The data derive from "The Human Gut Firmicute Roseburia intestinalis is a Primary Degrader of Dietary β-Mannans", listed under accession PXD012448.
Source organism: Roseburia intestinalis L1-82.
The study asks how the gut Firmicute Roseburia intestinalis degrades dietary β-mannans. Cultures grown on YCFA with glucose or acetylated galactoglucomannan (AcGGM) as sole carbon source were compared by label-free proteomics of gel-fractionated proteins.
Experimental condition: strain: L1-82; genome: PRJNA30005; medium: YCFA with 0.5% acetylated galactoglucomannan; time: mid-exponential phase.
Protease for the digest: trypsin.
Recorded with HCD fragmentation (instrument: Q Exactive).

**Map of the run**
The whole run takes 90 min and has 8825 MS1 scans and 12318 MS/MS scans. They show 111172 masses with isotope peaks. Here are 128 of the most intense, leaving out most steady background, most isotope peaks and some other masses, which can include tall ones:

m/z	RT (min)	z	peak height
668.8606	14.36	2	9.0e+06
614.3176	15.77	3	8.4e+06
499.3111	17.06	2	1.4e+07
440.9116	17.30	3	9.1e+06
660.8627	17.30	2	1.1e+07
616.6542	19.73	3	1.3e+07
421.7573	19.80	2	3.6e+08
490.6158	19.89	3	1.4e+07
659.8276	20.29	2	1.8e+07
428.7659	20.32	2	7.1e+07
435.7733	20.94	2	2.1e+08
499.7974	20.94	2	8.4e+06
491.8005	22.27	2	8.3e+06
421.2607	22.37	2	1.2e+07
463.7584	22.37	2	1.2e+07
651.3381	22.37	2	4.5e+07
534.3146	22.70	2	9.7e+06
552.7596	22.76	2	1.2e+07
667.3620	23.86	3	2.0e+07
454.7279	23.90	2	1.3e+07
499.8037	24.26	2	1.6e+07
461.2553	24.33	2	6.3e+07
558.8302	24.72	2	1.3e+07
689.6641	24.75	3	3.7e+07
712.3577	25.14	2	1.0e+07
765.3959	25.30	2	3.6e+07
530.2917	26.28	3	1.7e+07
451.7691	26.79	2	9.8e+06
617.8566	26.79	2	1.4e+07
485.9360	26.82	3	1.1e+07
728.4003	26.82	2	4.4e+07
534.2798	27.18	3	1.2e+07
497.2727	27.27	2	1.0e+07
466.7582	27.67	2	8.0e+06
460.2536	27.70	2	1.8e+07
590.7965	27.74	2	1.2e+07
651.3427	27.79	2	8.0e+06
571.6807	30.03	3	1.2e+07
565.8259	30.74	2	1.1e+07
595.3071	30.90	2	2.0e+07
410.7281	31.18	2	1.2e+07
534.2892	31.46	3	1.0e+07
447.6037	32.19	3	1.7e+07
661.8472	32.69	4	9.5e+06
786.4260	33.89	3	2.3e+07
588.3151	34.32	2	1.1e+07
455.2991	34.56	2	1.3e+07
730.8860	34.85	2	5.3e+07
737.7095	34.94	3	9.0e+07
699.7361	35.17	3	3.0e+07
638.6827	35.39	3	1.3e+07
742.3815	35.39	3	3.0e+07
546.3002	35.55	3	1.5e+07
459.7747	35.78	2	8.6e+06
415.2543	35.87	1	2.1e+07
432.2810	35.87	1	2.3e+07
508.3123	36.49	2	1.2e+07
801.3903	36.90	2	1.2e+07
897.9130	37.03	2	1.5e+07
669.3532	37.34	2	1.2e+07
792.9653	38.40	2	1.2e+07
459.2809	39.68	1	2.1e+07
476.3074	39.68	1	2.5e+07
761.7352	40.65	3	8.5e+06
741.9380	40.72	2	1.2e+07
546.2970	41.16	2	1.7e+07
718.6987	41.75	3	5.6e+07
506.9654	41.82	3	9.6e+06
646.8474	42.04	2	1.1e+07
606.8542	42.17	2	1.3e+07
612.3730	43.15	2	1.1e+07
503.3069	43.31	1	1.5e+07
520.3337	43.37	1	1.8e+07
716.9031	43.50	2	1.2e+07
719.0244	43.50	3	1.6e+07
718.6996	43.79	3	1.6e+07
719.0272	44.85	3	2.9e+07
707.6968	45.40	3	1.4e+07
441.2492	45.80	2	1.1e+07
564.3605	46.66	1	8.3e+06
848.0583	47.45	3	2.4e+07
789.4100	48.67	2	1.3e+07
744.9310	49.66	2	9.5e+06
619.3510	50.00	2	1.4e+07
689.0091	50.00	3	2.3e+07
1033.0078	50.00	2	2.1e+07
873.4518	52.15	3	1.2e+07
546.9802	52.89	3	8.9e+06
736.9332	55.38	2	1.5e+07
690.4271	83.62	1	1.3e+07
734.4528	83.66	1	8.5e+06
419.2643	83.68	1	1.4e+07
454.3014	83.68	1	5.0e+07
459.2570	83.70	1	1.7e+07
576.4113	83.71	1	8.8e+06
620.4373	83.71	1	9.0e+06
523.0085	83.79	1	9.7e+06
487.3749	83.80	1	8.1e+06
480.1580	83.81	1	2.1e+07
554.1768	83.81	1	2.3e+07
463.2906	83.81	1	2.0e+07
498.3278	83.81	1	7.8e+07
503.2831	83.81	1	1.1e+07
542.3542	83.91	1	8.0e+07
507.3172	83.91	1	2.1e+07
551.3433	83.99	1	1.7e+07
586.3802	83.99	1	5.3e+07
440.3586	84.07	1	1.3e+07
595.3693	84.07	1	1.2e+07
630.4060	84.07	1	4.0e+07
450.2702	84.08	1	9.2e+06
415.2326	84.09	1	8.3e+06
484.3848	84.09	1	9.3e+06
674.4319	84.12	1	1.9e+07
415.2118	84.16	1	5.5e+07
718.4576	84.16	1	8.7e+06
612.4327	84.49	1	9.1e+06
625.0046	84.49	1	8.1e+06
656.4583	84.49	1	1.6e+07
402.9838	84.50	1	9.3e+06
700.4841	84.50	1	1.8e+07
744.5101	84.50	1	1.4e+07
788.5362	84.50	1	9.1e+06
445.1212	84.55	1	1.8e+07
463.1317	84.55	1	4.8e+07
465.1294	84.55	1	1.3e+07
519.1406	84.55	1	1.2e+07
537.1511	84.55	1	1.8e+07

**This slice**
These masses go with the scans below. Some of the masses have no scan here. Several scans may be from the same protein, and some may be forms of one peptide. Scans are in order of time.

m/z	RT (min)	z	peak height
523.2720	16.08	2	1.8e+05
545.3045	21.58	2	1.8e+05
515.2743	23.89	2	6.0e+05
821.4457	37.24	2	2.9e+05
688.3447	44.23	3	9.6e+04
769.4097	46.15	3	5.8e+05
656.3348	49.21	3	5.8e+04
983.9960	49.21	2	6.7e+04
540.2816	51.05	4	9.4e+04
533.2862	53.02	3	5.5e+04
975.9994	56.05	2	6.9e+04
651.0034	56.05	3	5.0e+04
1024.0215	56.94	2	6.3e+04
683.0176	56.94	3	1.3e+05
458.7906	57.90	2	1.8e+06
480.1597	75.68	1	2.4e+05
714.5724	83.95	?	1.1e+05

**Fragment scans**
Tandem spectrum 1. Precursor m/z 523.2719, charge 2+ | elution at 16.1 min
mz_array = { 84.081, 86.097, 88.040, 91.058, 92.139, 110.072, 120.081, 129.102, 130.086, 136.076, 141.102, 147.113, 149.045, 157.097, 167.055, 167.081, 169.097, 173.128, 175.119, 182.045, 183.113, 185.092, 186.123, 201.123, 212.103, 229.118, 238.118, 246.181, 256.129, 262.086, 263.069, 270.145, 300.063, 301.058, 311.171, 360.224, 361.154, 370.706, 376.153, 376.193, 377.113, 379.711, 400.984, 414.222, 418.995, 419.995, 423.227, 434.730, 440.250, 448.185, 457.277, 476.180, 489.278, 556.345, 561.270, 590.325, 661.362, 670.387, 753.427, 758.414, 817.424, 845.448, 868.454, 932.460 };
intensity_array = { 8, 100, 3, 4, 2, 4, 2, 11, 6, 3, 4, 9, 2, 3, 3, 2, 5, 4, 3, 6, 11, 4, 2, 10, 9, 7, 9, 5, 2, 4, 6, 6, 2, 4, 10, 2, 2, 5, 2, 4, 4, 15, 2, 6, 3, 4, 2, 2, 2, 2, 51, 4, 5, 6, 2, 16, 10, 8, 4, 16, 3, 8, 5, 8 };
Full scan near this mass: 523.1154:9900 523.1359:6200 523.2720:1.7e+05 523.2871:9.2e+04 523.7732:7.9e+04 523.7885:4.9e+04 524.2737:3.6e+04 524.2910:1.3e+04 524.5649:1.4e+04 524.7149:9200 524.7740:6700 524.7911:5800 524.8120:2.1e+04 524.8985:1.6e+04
Possible sequences:
  IDM[+15.9949]NVPNVK (almost certain, 99%)
Source protein: CheC-like family protein (cheC, C7GBT2)
Annotation: immonium K-NH3 84.081; immonium L/I 86.097; immonium D 88.040; y1-H2O 129.102; y1-NH3 130.086; y1 147.113; a2 201.123; int. PN 212.103; b2 229.118; y2 246.181; int. M[+15.9949]N 262.086; int. DM[+15.9949] 263.069; int. NVP 311.171; y3 360.224; int. M[+15.9949]NV 361.154; b3 376.153; int. DM[+15.9949]N 377.113; y4-NH3 440.250; y4 457.277; int. DM[+15.9949]NV 476.180; y5 556.345; y6 670.387; y7-CH4SO 753.427; y7 817.424; y8-CH4SO 868.454

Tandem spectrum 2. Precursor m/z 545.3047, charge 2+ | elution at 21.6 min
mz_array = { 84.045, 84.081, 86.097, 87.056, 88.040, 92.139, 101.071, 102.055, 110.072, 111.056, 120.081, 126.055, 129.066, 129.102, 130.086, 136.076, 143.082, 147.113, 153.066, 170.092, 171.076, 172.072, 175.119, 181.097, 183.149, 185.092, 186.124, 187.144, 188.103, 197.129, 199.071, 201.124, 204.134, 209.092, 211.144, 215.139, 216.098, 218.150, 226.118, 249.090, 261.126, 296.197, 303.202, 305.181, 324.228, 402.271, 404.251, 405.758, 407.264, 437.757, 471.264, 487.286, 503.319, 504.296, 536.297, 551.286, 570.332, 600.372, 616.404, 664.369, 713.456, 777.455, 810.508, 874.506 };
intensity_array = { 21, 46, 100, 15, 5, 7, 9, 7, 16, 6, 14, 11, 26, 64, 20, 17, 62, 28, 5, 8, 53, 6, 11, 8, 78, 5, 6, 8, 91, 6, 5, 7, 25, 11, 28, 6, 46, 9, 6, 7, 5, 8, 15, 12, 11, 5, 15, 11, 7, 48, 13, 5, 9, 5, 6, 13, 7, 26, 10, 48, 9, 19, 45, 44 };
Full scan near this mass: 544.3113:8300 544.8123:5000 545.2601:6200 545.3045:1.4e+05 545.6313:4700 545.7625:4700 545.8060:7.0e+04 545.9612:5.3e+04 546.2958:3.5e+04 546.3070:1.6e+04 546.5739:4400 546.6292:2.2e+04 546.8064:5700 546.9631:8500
Possible sequences:
  NTPILM[+15.9949]VSAK (almost certain, 99%)
Source protein: Stage 0 sporulation protein A homolog (srrA_7, C7G8E1)
Annotation: immonium K-NH3 84.081; immonium L/I 86.097; a1 87.056; y1-H2O 129.102; y1-NH3 130.086; y1 147.113; int. PI-CO 183.149; a2 188.103; b2-NH3 199.071; y2-NH3 201.124; int. PI 211.144; b2 216.098; y2 218.150; int. LM[+15.9949] 261.126; y3 305.181; int. PIL 324.228; y4 404.251; y8-CH4SO(2+) 405.758; y8(2+) 437.757; int. PILM[+15.9949] 471.264; y5-CH4SO 487.286; parent-H2O(2+) 536.297; y5 551.286; int. PILM[+15.9949]V 570.332; y6-CH4SO 600.372; y6 664.369; y7-CH4SO 713.456; y7 777.455; y8-CH4SO 810.508; y8 874.506

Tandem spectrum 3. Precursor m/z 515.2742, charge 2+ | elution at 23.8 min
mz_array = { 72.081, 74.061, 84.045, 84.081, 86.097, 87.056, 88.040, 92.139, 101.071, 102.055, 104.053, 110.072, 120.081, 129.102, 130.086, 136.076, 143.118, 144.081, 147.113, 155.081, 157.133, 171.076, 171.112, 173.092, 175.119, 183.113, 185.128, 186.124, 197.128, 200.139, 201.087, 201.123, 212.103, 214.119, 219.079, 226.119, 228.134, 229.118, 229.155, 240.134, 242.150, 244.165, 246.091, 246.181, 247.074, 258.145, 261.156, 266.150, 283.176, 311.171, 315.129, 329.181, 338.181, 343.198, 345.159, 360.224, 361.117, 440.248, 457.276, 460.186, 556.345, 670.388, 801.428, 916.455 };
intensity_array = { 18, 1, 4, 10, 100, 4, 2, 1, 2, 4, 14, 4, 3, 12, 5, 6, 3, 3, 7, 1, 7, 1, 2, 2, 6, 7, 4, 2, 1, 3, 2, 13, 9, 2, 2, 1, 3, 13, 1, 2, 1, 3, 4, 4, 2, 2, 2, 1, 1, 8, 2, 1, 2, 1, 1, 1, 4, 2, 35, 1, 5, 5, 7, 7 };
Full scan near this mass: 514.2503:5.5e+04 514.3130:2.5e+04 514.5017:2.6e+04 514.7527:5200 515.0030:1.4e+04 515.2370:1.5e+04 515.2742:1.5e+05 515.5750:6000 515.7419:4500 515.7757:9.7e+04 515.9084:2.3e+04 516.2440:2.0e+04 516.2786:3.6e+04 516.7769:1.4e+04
Against scan 1, this peptide measures about 16.00 Da lighter. The peaks in common include scan 1's b2, y1, y2, y3, y4, y5 and y6. Shifted by that mass: that scan's y7 to 801.428.
Possible sequences:
  IDMNVPNVK (almost certain, 99%)
Source protein: CheC-like family protein (cheC, C7GBT2)
Annotation: immonium V 72.081; immonium K-NH3 84.081; immonium L/I 86.097; immonium N 87.056; immonium D 88.040; immonium M 104.053; y1-H2O 129.102; y1-NH3 130.086; y1 147.113; int. NV-CO 186.124; int. VP 197.128; a2 201.123; int. PN 212.103; int. NV 214.119; int. DM-CO 219.079; b2 229.118; y2-NH3 229.155; int. MN 246.091; y2 246.181; int. DM 247.074; int. NVP 311.171; y3-NH3 343.198; int. MNV 345.159; y3 360.224; int. DMN 361.117; y4-NH3 440.248; y4 457.276; int. DMNV 460.186; y5 556.345; y6 670.388; y7 801.428; y8 916.455

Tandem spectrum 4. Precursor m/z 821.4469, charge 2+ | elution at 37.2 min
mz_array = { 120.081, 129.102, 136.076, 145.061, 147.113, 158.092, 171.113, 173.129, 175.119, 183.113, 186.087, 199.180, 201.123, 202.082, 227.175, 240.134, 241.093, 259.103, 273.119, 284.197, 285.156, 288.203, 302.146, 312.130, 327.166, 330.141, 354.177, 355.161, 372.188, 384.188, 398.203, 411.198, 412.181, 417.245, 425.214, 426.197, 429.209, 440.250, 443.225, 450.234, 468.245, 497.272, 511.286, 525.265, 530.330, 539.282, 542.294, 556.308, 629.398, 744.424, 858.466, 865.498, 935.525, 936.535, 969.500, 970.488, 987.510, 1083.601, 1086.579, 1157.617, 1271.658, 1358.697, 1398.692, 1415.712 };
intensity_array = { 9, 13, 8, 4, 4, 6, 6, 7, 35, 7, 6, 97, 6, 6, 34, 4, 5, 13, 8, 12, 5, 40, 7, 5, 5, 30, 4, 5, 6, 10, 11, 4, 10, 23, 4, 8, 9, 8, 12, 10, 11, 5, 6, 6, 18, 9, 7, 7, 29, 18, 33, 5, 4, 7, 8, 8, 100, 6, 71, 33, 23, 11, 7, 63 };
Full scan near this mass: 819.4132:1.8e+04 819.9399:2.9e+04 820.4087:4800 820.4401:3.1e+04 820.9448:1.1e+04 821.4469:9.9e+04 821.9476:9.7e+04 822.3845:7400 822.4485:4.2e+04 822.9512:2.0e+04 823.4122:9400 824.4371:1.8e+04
Possible sequences:
  LIGSNAVENDVIEIR (almost certain, 99%)
Source protein: Stage 0 sporulation protein A homolog (srrA_7, C7G8E1)
Annotation: int. GS 145.061; y1-NH3 158.092; int. IG 171.113; y1 175.119; int. NA 186.087; a2 199.180; int. SN 202.082; b2 227.175; int. GSN-H2O 241.093; int. GSN 259.103; int. SNA 273.119; b3 284.197; int. NAV 285.156; y2 288.203; int. GSNA 330.141; int. IGSN 372.188; y3 417.245; b5-NH3 468.245; y4 530.330; b6-NH3 539.282; b6 556.308; y5 629.398; y6 744.424; y7 858.466; y8-H2O 969.500; y8-NH3 970.488; y8 987.510; y9 1086.579; y10 1157.617; y11 1271.658; y12 1358.697; y13-NH3 1398.692; y13 1415.712

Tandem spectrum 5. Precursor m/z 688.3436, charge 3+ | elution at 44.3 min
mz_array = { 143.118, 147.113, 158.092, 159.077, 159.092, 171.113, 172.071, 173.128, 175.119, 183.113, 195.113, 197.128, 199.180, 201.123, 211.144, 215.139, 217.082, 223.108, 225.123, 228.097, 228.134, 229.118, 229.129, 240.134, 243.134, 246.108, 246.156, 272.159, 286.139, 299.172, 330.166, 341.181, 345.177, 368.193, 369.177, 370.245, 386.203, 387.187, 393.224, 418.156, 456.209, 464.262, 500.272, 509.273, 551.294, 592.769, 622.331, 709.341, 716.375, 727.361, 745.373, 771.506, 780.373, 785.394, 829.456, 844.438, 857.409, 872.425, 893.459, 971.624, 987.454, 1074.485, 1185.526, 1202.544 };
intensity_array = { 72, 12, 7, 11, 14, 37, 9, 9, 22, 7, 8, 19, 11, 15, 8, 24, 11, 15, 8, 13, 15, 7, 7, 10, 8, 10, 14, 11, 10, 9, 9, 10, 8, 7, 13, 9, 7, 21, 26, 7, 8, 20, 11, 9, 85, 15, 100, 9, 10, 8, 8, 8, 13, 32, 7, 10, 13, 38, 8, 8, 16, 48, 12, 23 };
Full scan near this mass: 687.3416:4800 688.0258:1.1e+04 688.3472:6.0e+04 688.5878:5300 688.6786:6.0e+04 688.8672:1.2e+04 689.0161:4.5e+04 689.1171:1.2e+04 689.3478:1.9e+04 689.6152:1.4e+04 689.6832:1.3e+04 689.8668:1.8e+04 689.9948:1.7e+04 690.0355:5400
Possible sequences:
  EIGNIGAGNATTAIANMLGM[+15.9949]K (more likely than not, 75%)
  EIGNIGAGNATTAIANM[+15.9949]LGMK (less likely, 15%)
Too few site-determining ions to place the modification firmly.
Source protein: CheC-like family protein (cheC, C7GBT2)
Annotation for the leading candidate: y1 147.113; a2 215.139; b2-H2O 225.123; b2 243.134; a3 272.159; b5-H2O 509.273; y6 709.341; y7-CH4SO 716.375; y7 780.373; y8-CH4SO 829.456; y8 893.459

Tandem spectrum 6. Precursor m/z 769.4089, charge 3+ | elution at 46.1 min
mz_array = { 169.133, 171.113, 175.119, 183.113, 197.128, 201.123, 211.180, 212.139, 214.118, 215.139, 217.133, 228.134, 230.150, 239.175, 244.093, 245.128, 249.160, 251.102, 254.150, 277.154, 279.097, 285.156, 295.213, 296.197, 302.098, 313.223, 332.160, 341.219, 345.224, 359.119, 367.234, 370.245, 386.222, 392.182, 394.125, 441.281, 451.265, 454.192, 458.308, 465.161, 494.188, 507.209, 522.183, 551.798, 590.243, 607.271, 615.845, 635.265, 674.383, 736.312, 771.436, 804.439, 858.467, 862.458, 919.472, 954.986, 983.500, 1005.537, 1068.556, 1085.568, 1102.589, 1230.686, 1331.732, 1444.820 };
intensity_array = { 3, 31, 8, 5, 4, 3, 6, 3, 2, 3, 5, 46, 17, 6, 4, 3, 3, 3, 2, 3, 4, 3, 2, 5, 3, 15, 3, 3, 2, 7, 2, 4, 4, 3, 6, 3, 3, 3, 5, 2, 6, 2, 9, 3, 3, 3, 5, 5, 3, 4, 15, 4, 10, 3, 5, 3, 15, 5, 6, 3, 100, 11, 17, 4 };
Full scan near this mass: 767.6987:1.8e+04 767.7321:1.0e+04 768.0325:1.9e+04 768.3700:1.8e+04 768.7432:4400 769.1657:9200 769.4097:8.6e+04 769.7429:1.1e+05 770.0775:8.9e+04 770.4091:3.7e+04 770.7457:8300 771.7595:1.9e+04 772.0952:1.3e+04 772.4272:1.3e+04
Possible sequences:
  GLGLGADDYITKPFSPSELVAR (almost certain, 99%)
Source protein: Stage 0 sporulation protein A homolog (srrA_7, C7G8E1)
Annotation: b2 171.113; y1 175.119; int. IT-H2O 197.128; int. TK-H2O 212.139; int. IT 215.139; int. PF-CO 217.133; b3 228.134; int. TK 230.150; int. GAD 244.093; int. PF 245.128; int. YI-CO 249.160; int. DY-CO 251.102; int. YI 277.154; int. DY 279.097; int. ADD 302.098; a4 313.223; int. PFS 332.160; b4 341.219; y3 345.224; int. GADD 359.119; y7(2+) 386.222; int. DYI 392.182; int. DDY 394.125; y4-NH3 441.281; b6-H2O 451.265; y4 458.308; int. ADDY 465.161; int. DDYI 507.209; y10(2+) 551.798; y11(2+) 615.845; y6 674.383; y7 771.436; y14(2+) 804.439; y8 858.467; y16(2+) 919.472; y17(2+) 954.986; y18(2+) 983.500; y9 1005.537; y20(2+) 1068.556; y10-NH3 1085.568; y10 1102.589; y11 1230.686; y12 1331.732; y13 1444.820

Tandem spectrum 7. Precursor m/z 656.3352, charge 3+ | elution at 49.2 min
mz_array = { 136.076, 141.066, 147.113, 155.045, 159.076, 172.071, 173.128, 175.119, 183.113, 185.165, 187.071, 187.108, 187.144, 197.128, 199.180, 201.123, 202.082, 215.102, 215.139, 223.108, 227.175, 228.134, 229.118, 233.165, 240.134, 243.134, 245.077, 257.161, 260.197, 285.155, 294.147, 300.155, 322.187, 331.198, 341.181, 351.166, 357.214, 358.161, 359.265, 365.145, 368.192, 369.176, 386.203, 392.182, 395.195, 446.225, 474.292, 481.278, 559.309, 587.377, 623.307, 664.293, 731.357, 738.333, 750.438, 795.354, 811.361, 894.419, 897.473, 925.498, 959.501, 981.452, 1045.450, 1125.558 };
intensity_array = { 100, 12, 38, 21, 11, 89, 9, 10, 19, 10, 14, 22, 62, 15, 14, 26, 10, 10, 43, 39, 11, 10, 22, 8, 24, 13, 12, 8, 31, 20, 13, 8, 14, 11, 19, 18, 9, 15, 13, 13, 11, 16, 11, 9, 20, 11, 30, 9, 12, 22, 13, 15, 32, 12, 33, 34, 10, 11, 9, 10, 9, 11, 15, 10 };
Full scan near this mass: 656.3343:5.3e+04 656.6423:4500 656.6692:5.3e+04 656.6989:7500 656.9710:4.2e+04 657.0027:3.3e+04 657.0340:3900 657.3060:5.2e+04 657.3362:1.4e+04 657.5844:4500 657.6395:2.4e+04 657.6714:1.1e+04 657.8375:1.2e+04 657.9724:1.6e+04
Possible sequences:
  GNLTLEDVNNM[+15.9949]YLDVLK (almost certain, 99%)
Source protein: CheC-like family protein (cheC, C7GBT2)
Annotation: immonium Y 136.076; y1 147.113; b2-NH3 155.045; b2 172.071; a3 257.161; y2 260.197; b3 285.155; int. LED 358.161; y3 359.265; b4-H2O 368.192; b4-NH3 369.176; b4 386.203; int. YLD 392.182; y4 474.292; b5-H2O 481.278; y5 587.377; y6 750.438; y7 897.473; y9 1125.558
Apparently also in the isolation window: ADLSNYFISYGDLDTM[+15.9949]K, 3+, precursor 656.97. Ions: b2 187.071; y2 294.147; b3 300.155; y3 395.195; y5 623.307; b6 664.293; y6 738.333; y7 795.354; b7 811.361; y9 1045.450

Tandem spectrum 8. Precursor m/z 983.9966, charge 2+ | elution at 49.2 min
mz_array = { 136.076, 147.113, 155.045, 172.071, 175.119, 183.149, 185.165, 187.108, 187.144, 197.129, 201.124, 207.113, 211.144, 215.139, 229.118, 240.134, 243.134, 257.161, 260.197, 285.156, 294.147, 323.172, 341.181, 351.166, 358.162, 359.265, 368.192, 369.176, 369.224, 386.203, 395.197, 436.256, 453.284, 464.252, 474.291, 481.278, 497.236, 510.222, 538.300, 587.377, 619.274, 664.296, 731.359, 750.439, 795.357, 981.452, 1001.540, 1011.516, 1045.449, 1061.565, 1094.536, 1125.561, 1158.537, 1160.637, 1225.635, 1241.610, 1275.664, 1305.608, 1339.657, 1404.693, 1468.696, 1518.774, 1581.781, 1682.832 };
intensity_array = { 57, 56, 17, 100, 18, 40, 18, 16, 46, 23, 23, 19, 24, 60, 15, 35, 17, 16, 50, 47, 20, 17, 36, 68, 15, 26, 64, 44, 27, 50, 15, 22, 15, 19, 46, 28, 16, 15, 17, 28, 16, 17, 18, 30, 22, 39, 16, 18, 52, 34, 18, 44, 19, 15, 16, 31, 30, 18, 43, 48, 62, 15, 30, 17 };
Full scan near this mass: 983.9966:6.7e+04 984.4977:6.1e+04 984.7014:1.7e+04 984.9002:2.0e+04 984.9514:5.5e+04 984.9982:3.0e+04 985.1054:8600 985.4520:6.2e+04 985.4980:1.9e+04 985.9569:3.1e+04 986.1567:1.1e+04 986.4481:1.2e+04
The same neutral mass as scan 7, at another charge and at about the same time. Shared peaks include scan 7's b4, y1, y2, y3, y4, y5, y6 and y9.
Possible sequences:
  GNLTLEDVNNM[+15.9949]YLDVLK (almost certain, 99%)
Source protein: CheC-like family protein (cheC, C7GBT2)
Annotation: immonium Y 136.076; y1 147.113; b2-NH3 155.045; b2 172.071; int. LT-CO 187.144; int. LT-H2O 197.129; int. LD-CO 201.124; int. LT 215.139; int. LD 229.118; int. LE 243.134; a3 257.161; y2 260.197; b3 285.156; int. LED 358.162; y3 359.265; b4-H2O 368.192; b4-NH3 369.176; b4 386.203; y4 474.291; b5-H2O 481.278; y5 587.377; y6 750.439; y8 1011.516; y9-CH4SO 1061.565; y9 1125.561; y10-CH4SO 1160.637; y11-CH4SO 1275.664; y11 1339.657; y12-CH4SO 1404.693; y12 1468.696; y13 1581.781; y14 1682.832
Apparently also in the isolation window: ADLSNYFISYGDLDTM[+15.9949]K, 2+, precursor 984.95. Ions: y2 294.147; y3 395.197; y4 510.222; b6 664.296; y7 795.357; y9 1045.449; y10 1158.537; y11 1305.608

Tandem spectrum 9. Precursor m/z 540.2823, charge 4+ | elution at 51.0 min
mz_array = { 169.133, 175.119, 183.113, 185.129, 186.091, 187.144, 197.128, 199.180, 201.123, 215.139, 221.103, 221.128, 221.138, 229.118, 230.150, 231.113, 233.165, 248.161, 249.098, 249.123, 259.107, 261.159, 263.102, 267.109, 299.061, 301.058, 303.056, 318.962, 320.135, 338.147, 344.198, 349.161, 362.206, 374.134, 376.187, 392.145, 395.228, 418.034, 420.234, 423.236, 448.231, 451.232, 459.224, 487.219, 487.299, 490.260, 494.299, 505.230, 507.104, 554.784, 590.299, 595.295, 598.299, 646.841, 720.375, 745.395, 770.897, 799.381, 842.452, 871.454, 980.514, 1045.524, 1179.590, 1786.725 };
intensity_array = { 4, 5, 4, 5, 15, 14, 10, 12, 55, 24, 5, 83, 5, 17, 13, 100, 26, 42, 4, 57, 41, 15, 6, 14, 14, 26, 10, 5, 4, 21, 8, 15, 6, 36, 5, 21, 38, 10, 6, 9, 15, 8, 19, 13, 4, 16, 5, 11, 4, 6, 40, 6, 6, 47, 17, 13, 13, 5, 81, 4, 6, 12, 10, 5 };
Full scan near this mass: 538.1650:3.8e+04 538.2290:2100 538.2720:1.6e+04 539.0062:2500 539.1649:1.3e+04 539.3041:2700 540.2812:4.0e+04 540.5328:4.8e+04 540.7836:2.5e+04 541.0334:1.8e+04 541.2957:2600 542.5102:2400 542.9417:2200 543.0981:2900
Possible sequences:
  EFDLLTFLAEHPNHVFTK (almost certain, 99%)
Source protein: Stage 0 sporulation protein A homolog (srrA_7, C7G8E1)
Annotation: int. LA 185.129; int. LT-CO 187.144; int. LT-H2O 197.128; int. DL-CO 201.123; int. LT 215.139; int. DL 229.118; y2-H2O 230.150; int. FL-CO 233.165; y2 248.161; int. EH-H2O 249.098; a2 249.123; b2-H2O 259.107; int. FL 261.159; int. FD 263.102; int. EH 267.109; int. AEH-H2O 320.135; int. AEH 338.147; int. LTF-H2O 344.198; int. HPN 349.161; int. LTF 362.206; b3-H2O 374.134; int. FDL 376.187; b3 392.145; y3 395.228; int. PNHV 448.231; int. LAEH 451.232; b4-H2O 487.219; y8(2+) 490.260; y4 494.299; b4 505.230; y9(2+) 554.784; y10(2+) 590.299; int. PNHVF 595.295; y11(2+) 646.841; y12(2+) 720.375; y6 745.395; y13(2+) 770.897; y7 842.452; b10 1179.590

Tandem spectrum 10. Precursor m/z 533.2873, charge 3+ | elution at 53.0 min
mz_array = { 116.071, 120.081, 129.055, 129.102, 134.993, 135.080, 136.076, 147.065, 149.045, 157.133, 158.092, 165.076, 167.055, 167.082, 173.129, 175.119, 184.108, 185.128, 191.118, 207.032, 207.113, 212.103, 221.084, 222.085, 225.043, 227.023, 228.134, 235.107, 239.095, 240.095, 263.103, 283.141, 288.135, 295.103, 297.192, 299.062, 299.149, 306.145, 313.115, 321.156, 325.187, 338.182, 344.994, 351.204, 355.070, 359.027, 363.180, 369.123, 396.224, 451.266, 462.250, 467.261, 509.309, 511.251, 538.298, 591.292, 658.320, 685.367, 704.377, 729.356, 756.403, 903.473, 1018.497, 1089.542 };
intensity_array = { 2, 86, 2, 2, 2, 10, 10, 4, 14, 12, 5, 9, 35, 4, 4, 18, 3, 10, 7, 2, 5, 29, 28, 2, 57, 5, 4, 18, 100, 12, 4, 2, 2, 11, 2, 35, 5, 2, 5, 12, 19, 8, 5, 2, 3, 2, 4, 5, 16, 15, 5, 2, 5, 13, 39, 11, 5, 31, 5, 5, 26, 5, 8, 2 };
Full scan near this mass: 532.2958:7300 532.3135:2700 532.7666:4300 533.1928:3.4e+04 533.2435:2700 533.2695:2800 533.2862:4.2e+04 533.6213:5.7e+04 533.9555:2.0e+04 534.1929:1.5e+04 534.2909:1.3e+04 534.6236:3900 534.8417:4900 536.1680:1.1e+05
Possible sequences: unassigned

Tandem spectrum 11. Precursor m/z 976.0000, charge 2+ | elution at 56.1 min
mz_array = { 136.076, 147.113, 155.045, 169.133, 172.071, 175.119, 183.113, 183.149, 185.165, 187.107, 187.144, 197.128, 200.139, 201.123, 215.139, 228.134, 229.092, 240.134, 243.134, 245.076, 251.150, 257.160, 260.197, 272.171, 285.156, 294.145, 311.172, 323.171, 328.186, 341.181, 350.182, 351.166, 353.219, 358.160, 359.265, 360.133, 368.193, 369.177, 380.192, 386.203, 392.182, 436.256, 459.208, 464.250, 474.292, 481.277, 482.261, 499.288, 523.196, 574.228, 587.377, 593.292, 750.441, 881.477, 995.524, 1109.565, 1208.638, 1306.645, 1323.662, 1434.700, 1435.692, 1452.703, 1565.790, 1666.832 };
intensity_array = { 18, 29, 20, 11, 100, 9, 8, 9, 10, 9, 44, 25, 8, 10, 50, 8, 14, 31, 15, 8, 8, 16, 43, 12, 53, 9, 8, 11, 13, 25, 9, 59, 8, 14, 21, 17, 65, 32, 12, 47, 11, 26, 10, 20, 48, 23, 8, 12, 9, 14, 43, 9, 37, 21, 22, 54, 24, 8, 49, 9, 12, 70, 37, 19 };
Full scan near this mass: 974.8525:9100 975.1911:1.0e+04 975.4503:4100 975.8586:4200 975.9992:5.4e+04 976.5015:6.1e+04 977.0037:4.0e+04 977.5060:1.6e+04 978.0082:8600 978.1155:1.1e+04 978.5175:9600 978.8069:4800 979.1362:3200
Compared with scan 8, this peptide measures about 15.99 Da lighter. Recurring here: scan 8's b3, b4, y1, y2, y3, y4, y5 and y6. Moved by the same mass: that scan's y8 to 995.524, y9 to 1109.565, y11 to 1323.662, y12 to 1452.703, y13 to 1565.790.
Possible sequences:
  GNLTLEDVNNMYLDVLK (almost certain, 99%)
Source protein: CheC-like family protein (cheC, C7GBT2)
Annotation: immonium Y 136.076; y1 147.113; b2-NH3 155.045; b2 172.071; int. LT-CO 187.144; int. LT-H2O 197.128; int. NL-CO 200.139; int. LT 215.139; int. NL 228.134; int. NN 229.092; int. LE 243.134; int. ED 245.076; a3 257.160; y2 260.197; b3 285.156; int. LDV 328.186; int. LED 358.160; y3 359.265; int. NNM 360.133; b4-H2O 368.193; b4-NH3 369.177; b4 386.203; int. YLD 392.182; int. TLED 459.208; y4 474.292; b5-H2O 481.277; b5-NH3 482.261; b5 499.288; int. NNMY 523.196; y5 587.377; y6 750.441; y7 881.477; y8 995.524; y9 1109.565; y10 1208.638; y11-NH3 1306.645; y11 1323.662; y12-H2O 1434.700; y12-H2O iso1 1435.692; y12 1452.703; y13 1565.790; y14 1666.832

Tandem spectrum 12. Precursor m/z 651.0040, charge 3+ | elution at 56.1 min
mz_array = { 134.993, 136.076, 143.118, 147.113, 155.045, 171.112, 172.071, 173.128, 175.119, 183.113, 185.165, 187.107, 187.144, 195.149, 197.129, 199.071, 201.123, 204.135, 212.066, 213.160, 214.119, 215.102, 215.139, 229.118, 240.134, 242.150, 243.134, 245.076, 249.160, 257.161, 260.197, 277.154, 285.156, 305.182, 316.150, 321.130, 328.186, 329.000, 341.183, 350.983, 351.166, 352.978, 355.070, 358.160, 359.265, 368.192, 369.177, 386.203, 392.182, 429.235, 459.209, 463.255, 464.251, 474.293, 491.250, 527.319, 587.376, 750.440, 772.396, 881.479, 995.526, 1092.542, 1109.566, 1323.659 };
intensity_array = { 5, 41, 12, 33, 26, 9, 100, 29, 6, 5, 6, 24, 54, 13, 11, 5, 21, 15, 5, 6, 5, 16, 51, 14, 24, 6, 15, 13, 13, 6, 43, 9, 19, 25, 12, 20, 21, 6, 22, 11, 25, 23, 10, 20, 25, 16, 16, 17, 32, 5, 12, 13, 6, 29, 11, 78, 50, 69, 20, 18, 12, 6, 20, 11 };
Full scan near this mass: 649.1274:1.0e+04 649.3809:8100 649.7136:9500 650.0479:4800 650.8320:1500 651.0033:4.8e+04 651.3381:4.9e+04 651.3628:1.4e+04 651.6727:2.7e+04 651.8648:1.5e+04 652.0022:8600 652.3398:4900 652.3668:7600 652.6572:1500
The same neutral mass as scan 11, at another charge and at about the same time. The peaks in common include that scan's y3, y4, y5, y6, y7, y8, y9 and y11.
Possible sequences:
  GNLTLEDVNNMYLDVLK (almost certain, 99%)
Source protein: CheC-like family protein (cheC, C7GBT2)
Annotation: immonium Y 136.076; y1 147.113; b2-NH3 155.045; b2 172.071; int. VL-CO 185.165; int. DV-CO 187.107; int. LT-CO 187.144; int. LT-H2O 197.129; int. LD-CO 201.123; int. VL 213.160; int. VN 214.119; int. DV 215.102; int. LT 215.139; int. LD 229.118; int. LE 243.134; int. ED 245.076; int. YL-CO 249.160; a3 257.161; y2 260.197; int. YL 277.154; b3 285.156; int. LDV 328.186; int. LED 358.160; y3 359.265; b4-H2O 368.192; b4-NH3 369.177; b4 386.203; int. YLD 392.182; int. TLED 459.209; y4 474.293; int. YLDV 491.250; y5 587.376; y6 750.440; y7 881.479; y8 995.526; y9-NH3 1092.542; y9 1109.566; y11 1323.659

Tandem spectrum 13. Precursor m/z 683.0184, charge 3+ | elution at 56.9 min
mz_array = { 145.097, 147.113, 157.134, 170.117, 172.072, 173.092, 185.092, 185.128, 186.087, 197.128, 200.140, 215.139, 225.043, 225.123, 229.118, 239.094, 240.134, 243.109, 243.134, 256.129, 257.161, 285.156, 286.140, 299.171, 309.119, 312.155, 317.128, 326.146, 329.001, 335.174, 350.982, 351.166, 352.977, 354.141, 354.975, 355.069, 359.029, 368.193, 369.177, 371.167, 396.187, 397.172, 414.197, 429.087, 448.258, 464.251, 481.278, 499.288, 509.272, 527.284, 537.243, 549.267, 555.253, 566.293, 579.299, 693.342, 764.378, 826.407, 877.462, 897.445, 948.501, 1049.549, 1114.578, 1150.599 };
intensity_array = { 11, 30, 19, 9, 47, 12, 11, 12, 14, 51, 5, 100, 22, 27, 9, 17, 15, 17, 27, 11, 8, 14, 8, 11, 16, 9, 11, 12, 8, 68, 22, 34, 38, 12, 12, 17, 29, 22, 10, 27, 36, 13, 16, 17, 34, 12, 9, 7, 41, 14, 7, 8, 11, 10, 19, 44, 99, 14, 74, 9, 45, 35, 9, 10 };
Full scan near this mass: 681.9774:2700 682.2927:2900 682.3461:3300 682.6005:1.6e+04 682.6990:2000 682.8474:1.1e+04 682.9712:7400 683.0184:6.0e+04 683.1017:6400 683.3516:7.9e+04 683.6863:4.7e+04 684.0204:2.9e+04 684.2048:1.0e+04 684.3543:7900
Possible sequences:
  EIGNIGAGNATTAIANMLGMK (almost certain, 99%)
Source protein: CheC-like family protein (cheC, C7GBT2)
Annotation: int. AT-CO 145.097; y1 147.113; int. AI-CO 157.134; int. GN 172.072; int. AT 173.092; int. AI 185.128; int. NA 186.087; a2 215.139; b2-H2O 225.123; int. AGN 243.109; b2 243.134; int. IGN 285.156; int. IAN 299.171; int. ANM 317.128; y3 335.174; b4-H2O 396.187; b4-NH3 397.172; b4 414.197; y4 448.258; a5 499.288; b5-H2O 509.272; b5 527.284; b6-H2O 566.293; y5 579.299; y6 693.342; y7 764.378; b9 826.407; y8 877.462; b10 897.445; y9 948.501; y10 1049.549; y11 1150.599

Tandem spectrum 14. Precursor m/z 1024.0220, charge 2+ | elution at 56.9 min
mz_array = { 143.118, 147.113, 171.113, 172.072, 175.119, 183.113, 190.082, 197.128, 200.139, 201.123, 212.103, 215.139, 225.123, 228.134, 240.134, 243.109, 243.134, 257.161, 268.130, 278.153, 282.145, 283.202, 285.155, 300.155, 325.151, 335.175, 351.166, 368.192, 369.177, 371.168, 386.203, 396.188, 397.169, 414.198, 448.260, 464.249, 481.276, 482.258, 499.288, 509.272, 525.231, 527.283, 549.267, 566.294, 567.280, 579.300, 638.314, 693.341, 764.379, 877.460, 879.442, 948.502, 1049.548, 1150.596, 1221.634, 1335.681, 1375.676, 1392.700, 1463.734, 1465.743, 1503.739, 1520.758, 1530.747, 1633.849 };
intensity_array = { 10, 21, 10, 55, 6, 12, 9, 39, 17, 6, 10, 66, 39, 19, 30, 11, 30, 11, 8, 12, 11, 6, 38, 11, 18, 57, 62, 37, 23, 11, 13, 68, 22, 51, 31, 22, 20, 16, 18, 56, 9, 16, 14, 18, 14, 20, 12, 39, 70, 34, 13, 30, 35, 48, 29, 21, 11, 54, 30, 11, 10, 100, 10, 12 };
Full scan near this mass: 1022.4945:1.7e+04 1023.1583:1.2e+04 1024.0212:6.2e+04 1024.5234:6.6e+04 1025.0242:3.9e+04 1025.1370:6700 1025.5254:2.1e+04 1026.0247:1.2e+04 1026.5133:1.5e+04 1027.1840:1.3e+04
Same neutral mass as scan 13, in a different charge state and at about the same time. The peaks in common include scan 13's y4, y5, y6, y7, y8, y9, y10 and y11.
Possible sequences:
  EIGNIGAGNATTAIANMLGMK (almost certain, 99%)
Source protein: CheC-like family protein (cheC, C7GBT2)
Annotation: int. IG-CO 143.118; y1 147.113; int. IG 171.113; int. GN 172.072; int. NI-CO 200.139; a2 215.139; b2-H2O 225.123; int. NI 228.134; int. AGN 243.109; b2 243.134; y2 278.153; b3-H2O 282.145; int. IGN 285.155; b3 300.155; y3 335.175; a4 386.203; b4-H2O 396.188; b4-NH3 397.169; b4 414.198; y4 448.260; a5 499.288; b5-H2O 509.272; b5 527.283; b6-H2O 566.294; b6-NH3 567.280; y5 579.300; b7-NH3 638.314; y6 693.341; y7 764.379; y8 877.460; y9 948.502; y10 1049.548; y11 1150.596; y12 1221.634; y13 1335.681; y14-NH3 1375.676; y14 1392.700; y15 1463.734; y16-NH3 1503.739; y16 1520.758; y17 1633.849

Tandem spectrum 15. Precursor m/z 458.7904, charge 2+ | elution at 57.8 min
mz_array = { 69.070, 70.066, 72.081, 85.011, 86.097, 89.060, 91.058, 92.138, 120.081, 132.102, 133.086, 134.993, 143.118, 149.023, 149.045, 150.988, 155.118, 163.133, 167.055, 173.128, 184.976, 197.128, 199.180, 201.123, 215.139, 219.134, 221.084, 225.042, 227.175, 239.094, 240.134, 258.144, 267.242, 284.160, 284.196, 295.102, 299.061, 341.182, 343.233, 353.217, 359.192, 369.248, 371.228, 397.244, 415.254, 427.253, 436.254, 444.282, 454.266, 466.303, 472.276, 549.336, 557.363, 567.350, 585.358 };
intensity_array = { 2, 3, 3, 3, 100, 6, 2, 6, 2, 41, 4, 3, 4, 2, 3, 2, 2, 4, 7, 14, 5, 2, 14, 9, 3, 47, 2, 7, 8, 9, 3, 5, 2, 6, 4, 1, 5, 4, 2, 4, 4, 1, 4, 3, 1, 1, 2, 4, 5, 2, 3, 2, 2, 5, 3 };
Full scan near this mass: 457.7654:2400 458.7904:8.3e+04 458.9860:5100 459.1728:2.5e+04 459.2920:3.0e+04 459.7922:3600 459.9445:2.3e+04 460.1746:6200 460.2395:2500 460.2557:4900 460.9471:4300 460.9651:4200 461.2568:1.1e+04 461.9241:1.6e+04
Possible sequences:
  ILTSLGISL (more likely than not, 75%)
Source protein: CheC-like family protein (cheC, C7GBT2), if the peptide is right
Annotation: immonium L/I 86.097; y1 132.102; int. LT-H2O 197.128; a2 199.180; y2-H2O 201.123; int. LT 215.139; y2 219.134; b2 227.175; int. SLG-H2O 240.134; int. SLG 258.144; int. LGI 284.196; int. TSLG 359.192; y4-H2O 371.228; b4-H2O 397.244; b4 415.254; a6 557.363; b6-H2O 567.350; b6 585.358

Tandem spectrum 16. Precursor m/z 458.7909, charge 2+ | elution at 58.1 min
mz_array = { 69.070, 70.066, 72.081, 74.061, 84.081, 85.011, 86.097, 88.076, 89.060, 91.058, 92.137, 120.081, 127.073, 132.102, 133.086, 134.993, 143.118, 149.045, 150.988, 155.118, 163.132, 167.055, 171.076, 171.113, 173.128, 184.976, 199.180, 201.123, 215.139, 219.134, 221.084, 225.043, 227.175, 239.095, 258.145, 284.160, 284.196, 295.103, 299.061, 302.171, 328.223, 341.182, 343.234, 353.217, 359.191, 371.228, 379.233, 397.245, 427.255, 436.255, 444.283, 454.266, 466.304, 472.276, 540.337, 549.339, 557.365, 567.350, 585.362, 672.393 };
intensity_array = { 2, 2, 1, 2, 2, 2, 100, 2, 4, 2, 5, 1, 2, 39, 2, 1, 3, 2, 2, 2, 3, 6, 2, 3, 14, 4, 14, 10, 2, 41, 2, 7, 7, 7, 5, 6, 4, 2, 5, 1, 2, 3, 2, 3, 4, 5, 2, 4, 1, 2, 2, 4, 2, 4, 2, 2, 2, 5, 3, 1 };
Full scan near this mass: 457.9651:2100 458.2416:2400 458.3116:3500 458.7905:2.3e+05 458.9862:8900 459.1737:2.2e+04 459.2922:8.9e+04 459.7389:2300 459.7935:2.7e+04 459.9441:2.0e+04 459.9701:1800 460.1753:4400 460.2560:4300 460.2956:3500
Possible sequences:
  ILTSLGISL (more likely than not, 70%)
Source protein: CheC-like family protein (cheC, C7GBT2), if the peptide is right
Annotation: immonium T 74.061; immonium L/I 86.097; y1 132.102; int. LG-CO 143.118; int. LG 171.113; a2 199.180; y2-H2O 201.123; int. LT 215.139; y2 219.134; b2 227.175; int. SLG 258.145; int. LTS-H2O 284.160; int. LGI 284.196; int. LTS 302.171; b3 328.223; int. TSLG 359.191; y4-H2O 371.228; b4-H2O 397.245; a6 557.365; b6-H2O 567.350; b6 585.362; y7-H2O 672.393

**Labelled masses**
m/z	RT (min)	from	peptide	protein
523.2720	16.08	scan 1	IDM[+15.9949]NVPNVK	cheC
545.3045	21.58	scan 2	NTPILM[+15.9949]VSAK	Stage 0 sporulation protein A homolog (C7G8E1)
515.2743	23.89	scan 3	IDMNVPNVK	cheC
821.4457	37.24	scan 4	LIGSNAVENDVIEIR	Stage 0 sporulation protein A homolog (C7G8E1)
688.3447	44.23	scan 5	EIGNIGAGNATTAIANMLGM[+15.9949]K (site uncertain)	cheC
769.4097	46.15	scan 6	GLGLGADDYITKPFSPSELVAR	Stage 0 sporulation protein A homolog (C7G8E1)
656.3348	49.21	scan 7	GNLTLEDVNNM[+15.9949]YLDVLK	cheC
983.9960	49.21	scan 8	GNLTLEDVNNM[+15.9949]YLDVLK	cheC
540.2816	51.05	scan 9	EFDLLTFLAEHPNHVFTK	Stage 0 sporulation protein A homolog (C7G8E1)
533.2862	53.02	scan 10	unknown	-
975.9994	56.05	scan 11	GNLTLEDVNNMYLDVLK	cheC
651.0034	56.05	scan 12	GNLTLEDVNNMYLDVLK	cheC
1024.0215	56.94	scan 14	EIGNIGAGNATTAIANMLGMK	cheC
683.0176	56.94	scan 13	EIGNIGAGNATTAIANMLGMK	cheC
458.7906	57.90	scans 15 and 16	ILTSLGISL (uncertain)	cheC, if the peptide is right
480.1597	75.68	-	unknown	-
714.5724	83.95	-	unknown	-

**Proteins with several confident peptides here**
- Scans 1, 3, 5, 7, 8, 11, 12, 13 and 14: 3 peptides of CheC-like family protein (cheC, C7GBT2). These scans cover residues 2-48 of its 206 residues. Scans 15 and 16 may belong here too.
- Scans 2, 4, 6 and 9: 4 peptides of Stage 0 sporulation protein A homolog (srrA_7, C7G8E1). These scans cover residues 72-81, 90-111, 122-136 and 160-177 of its 229 residues.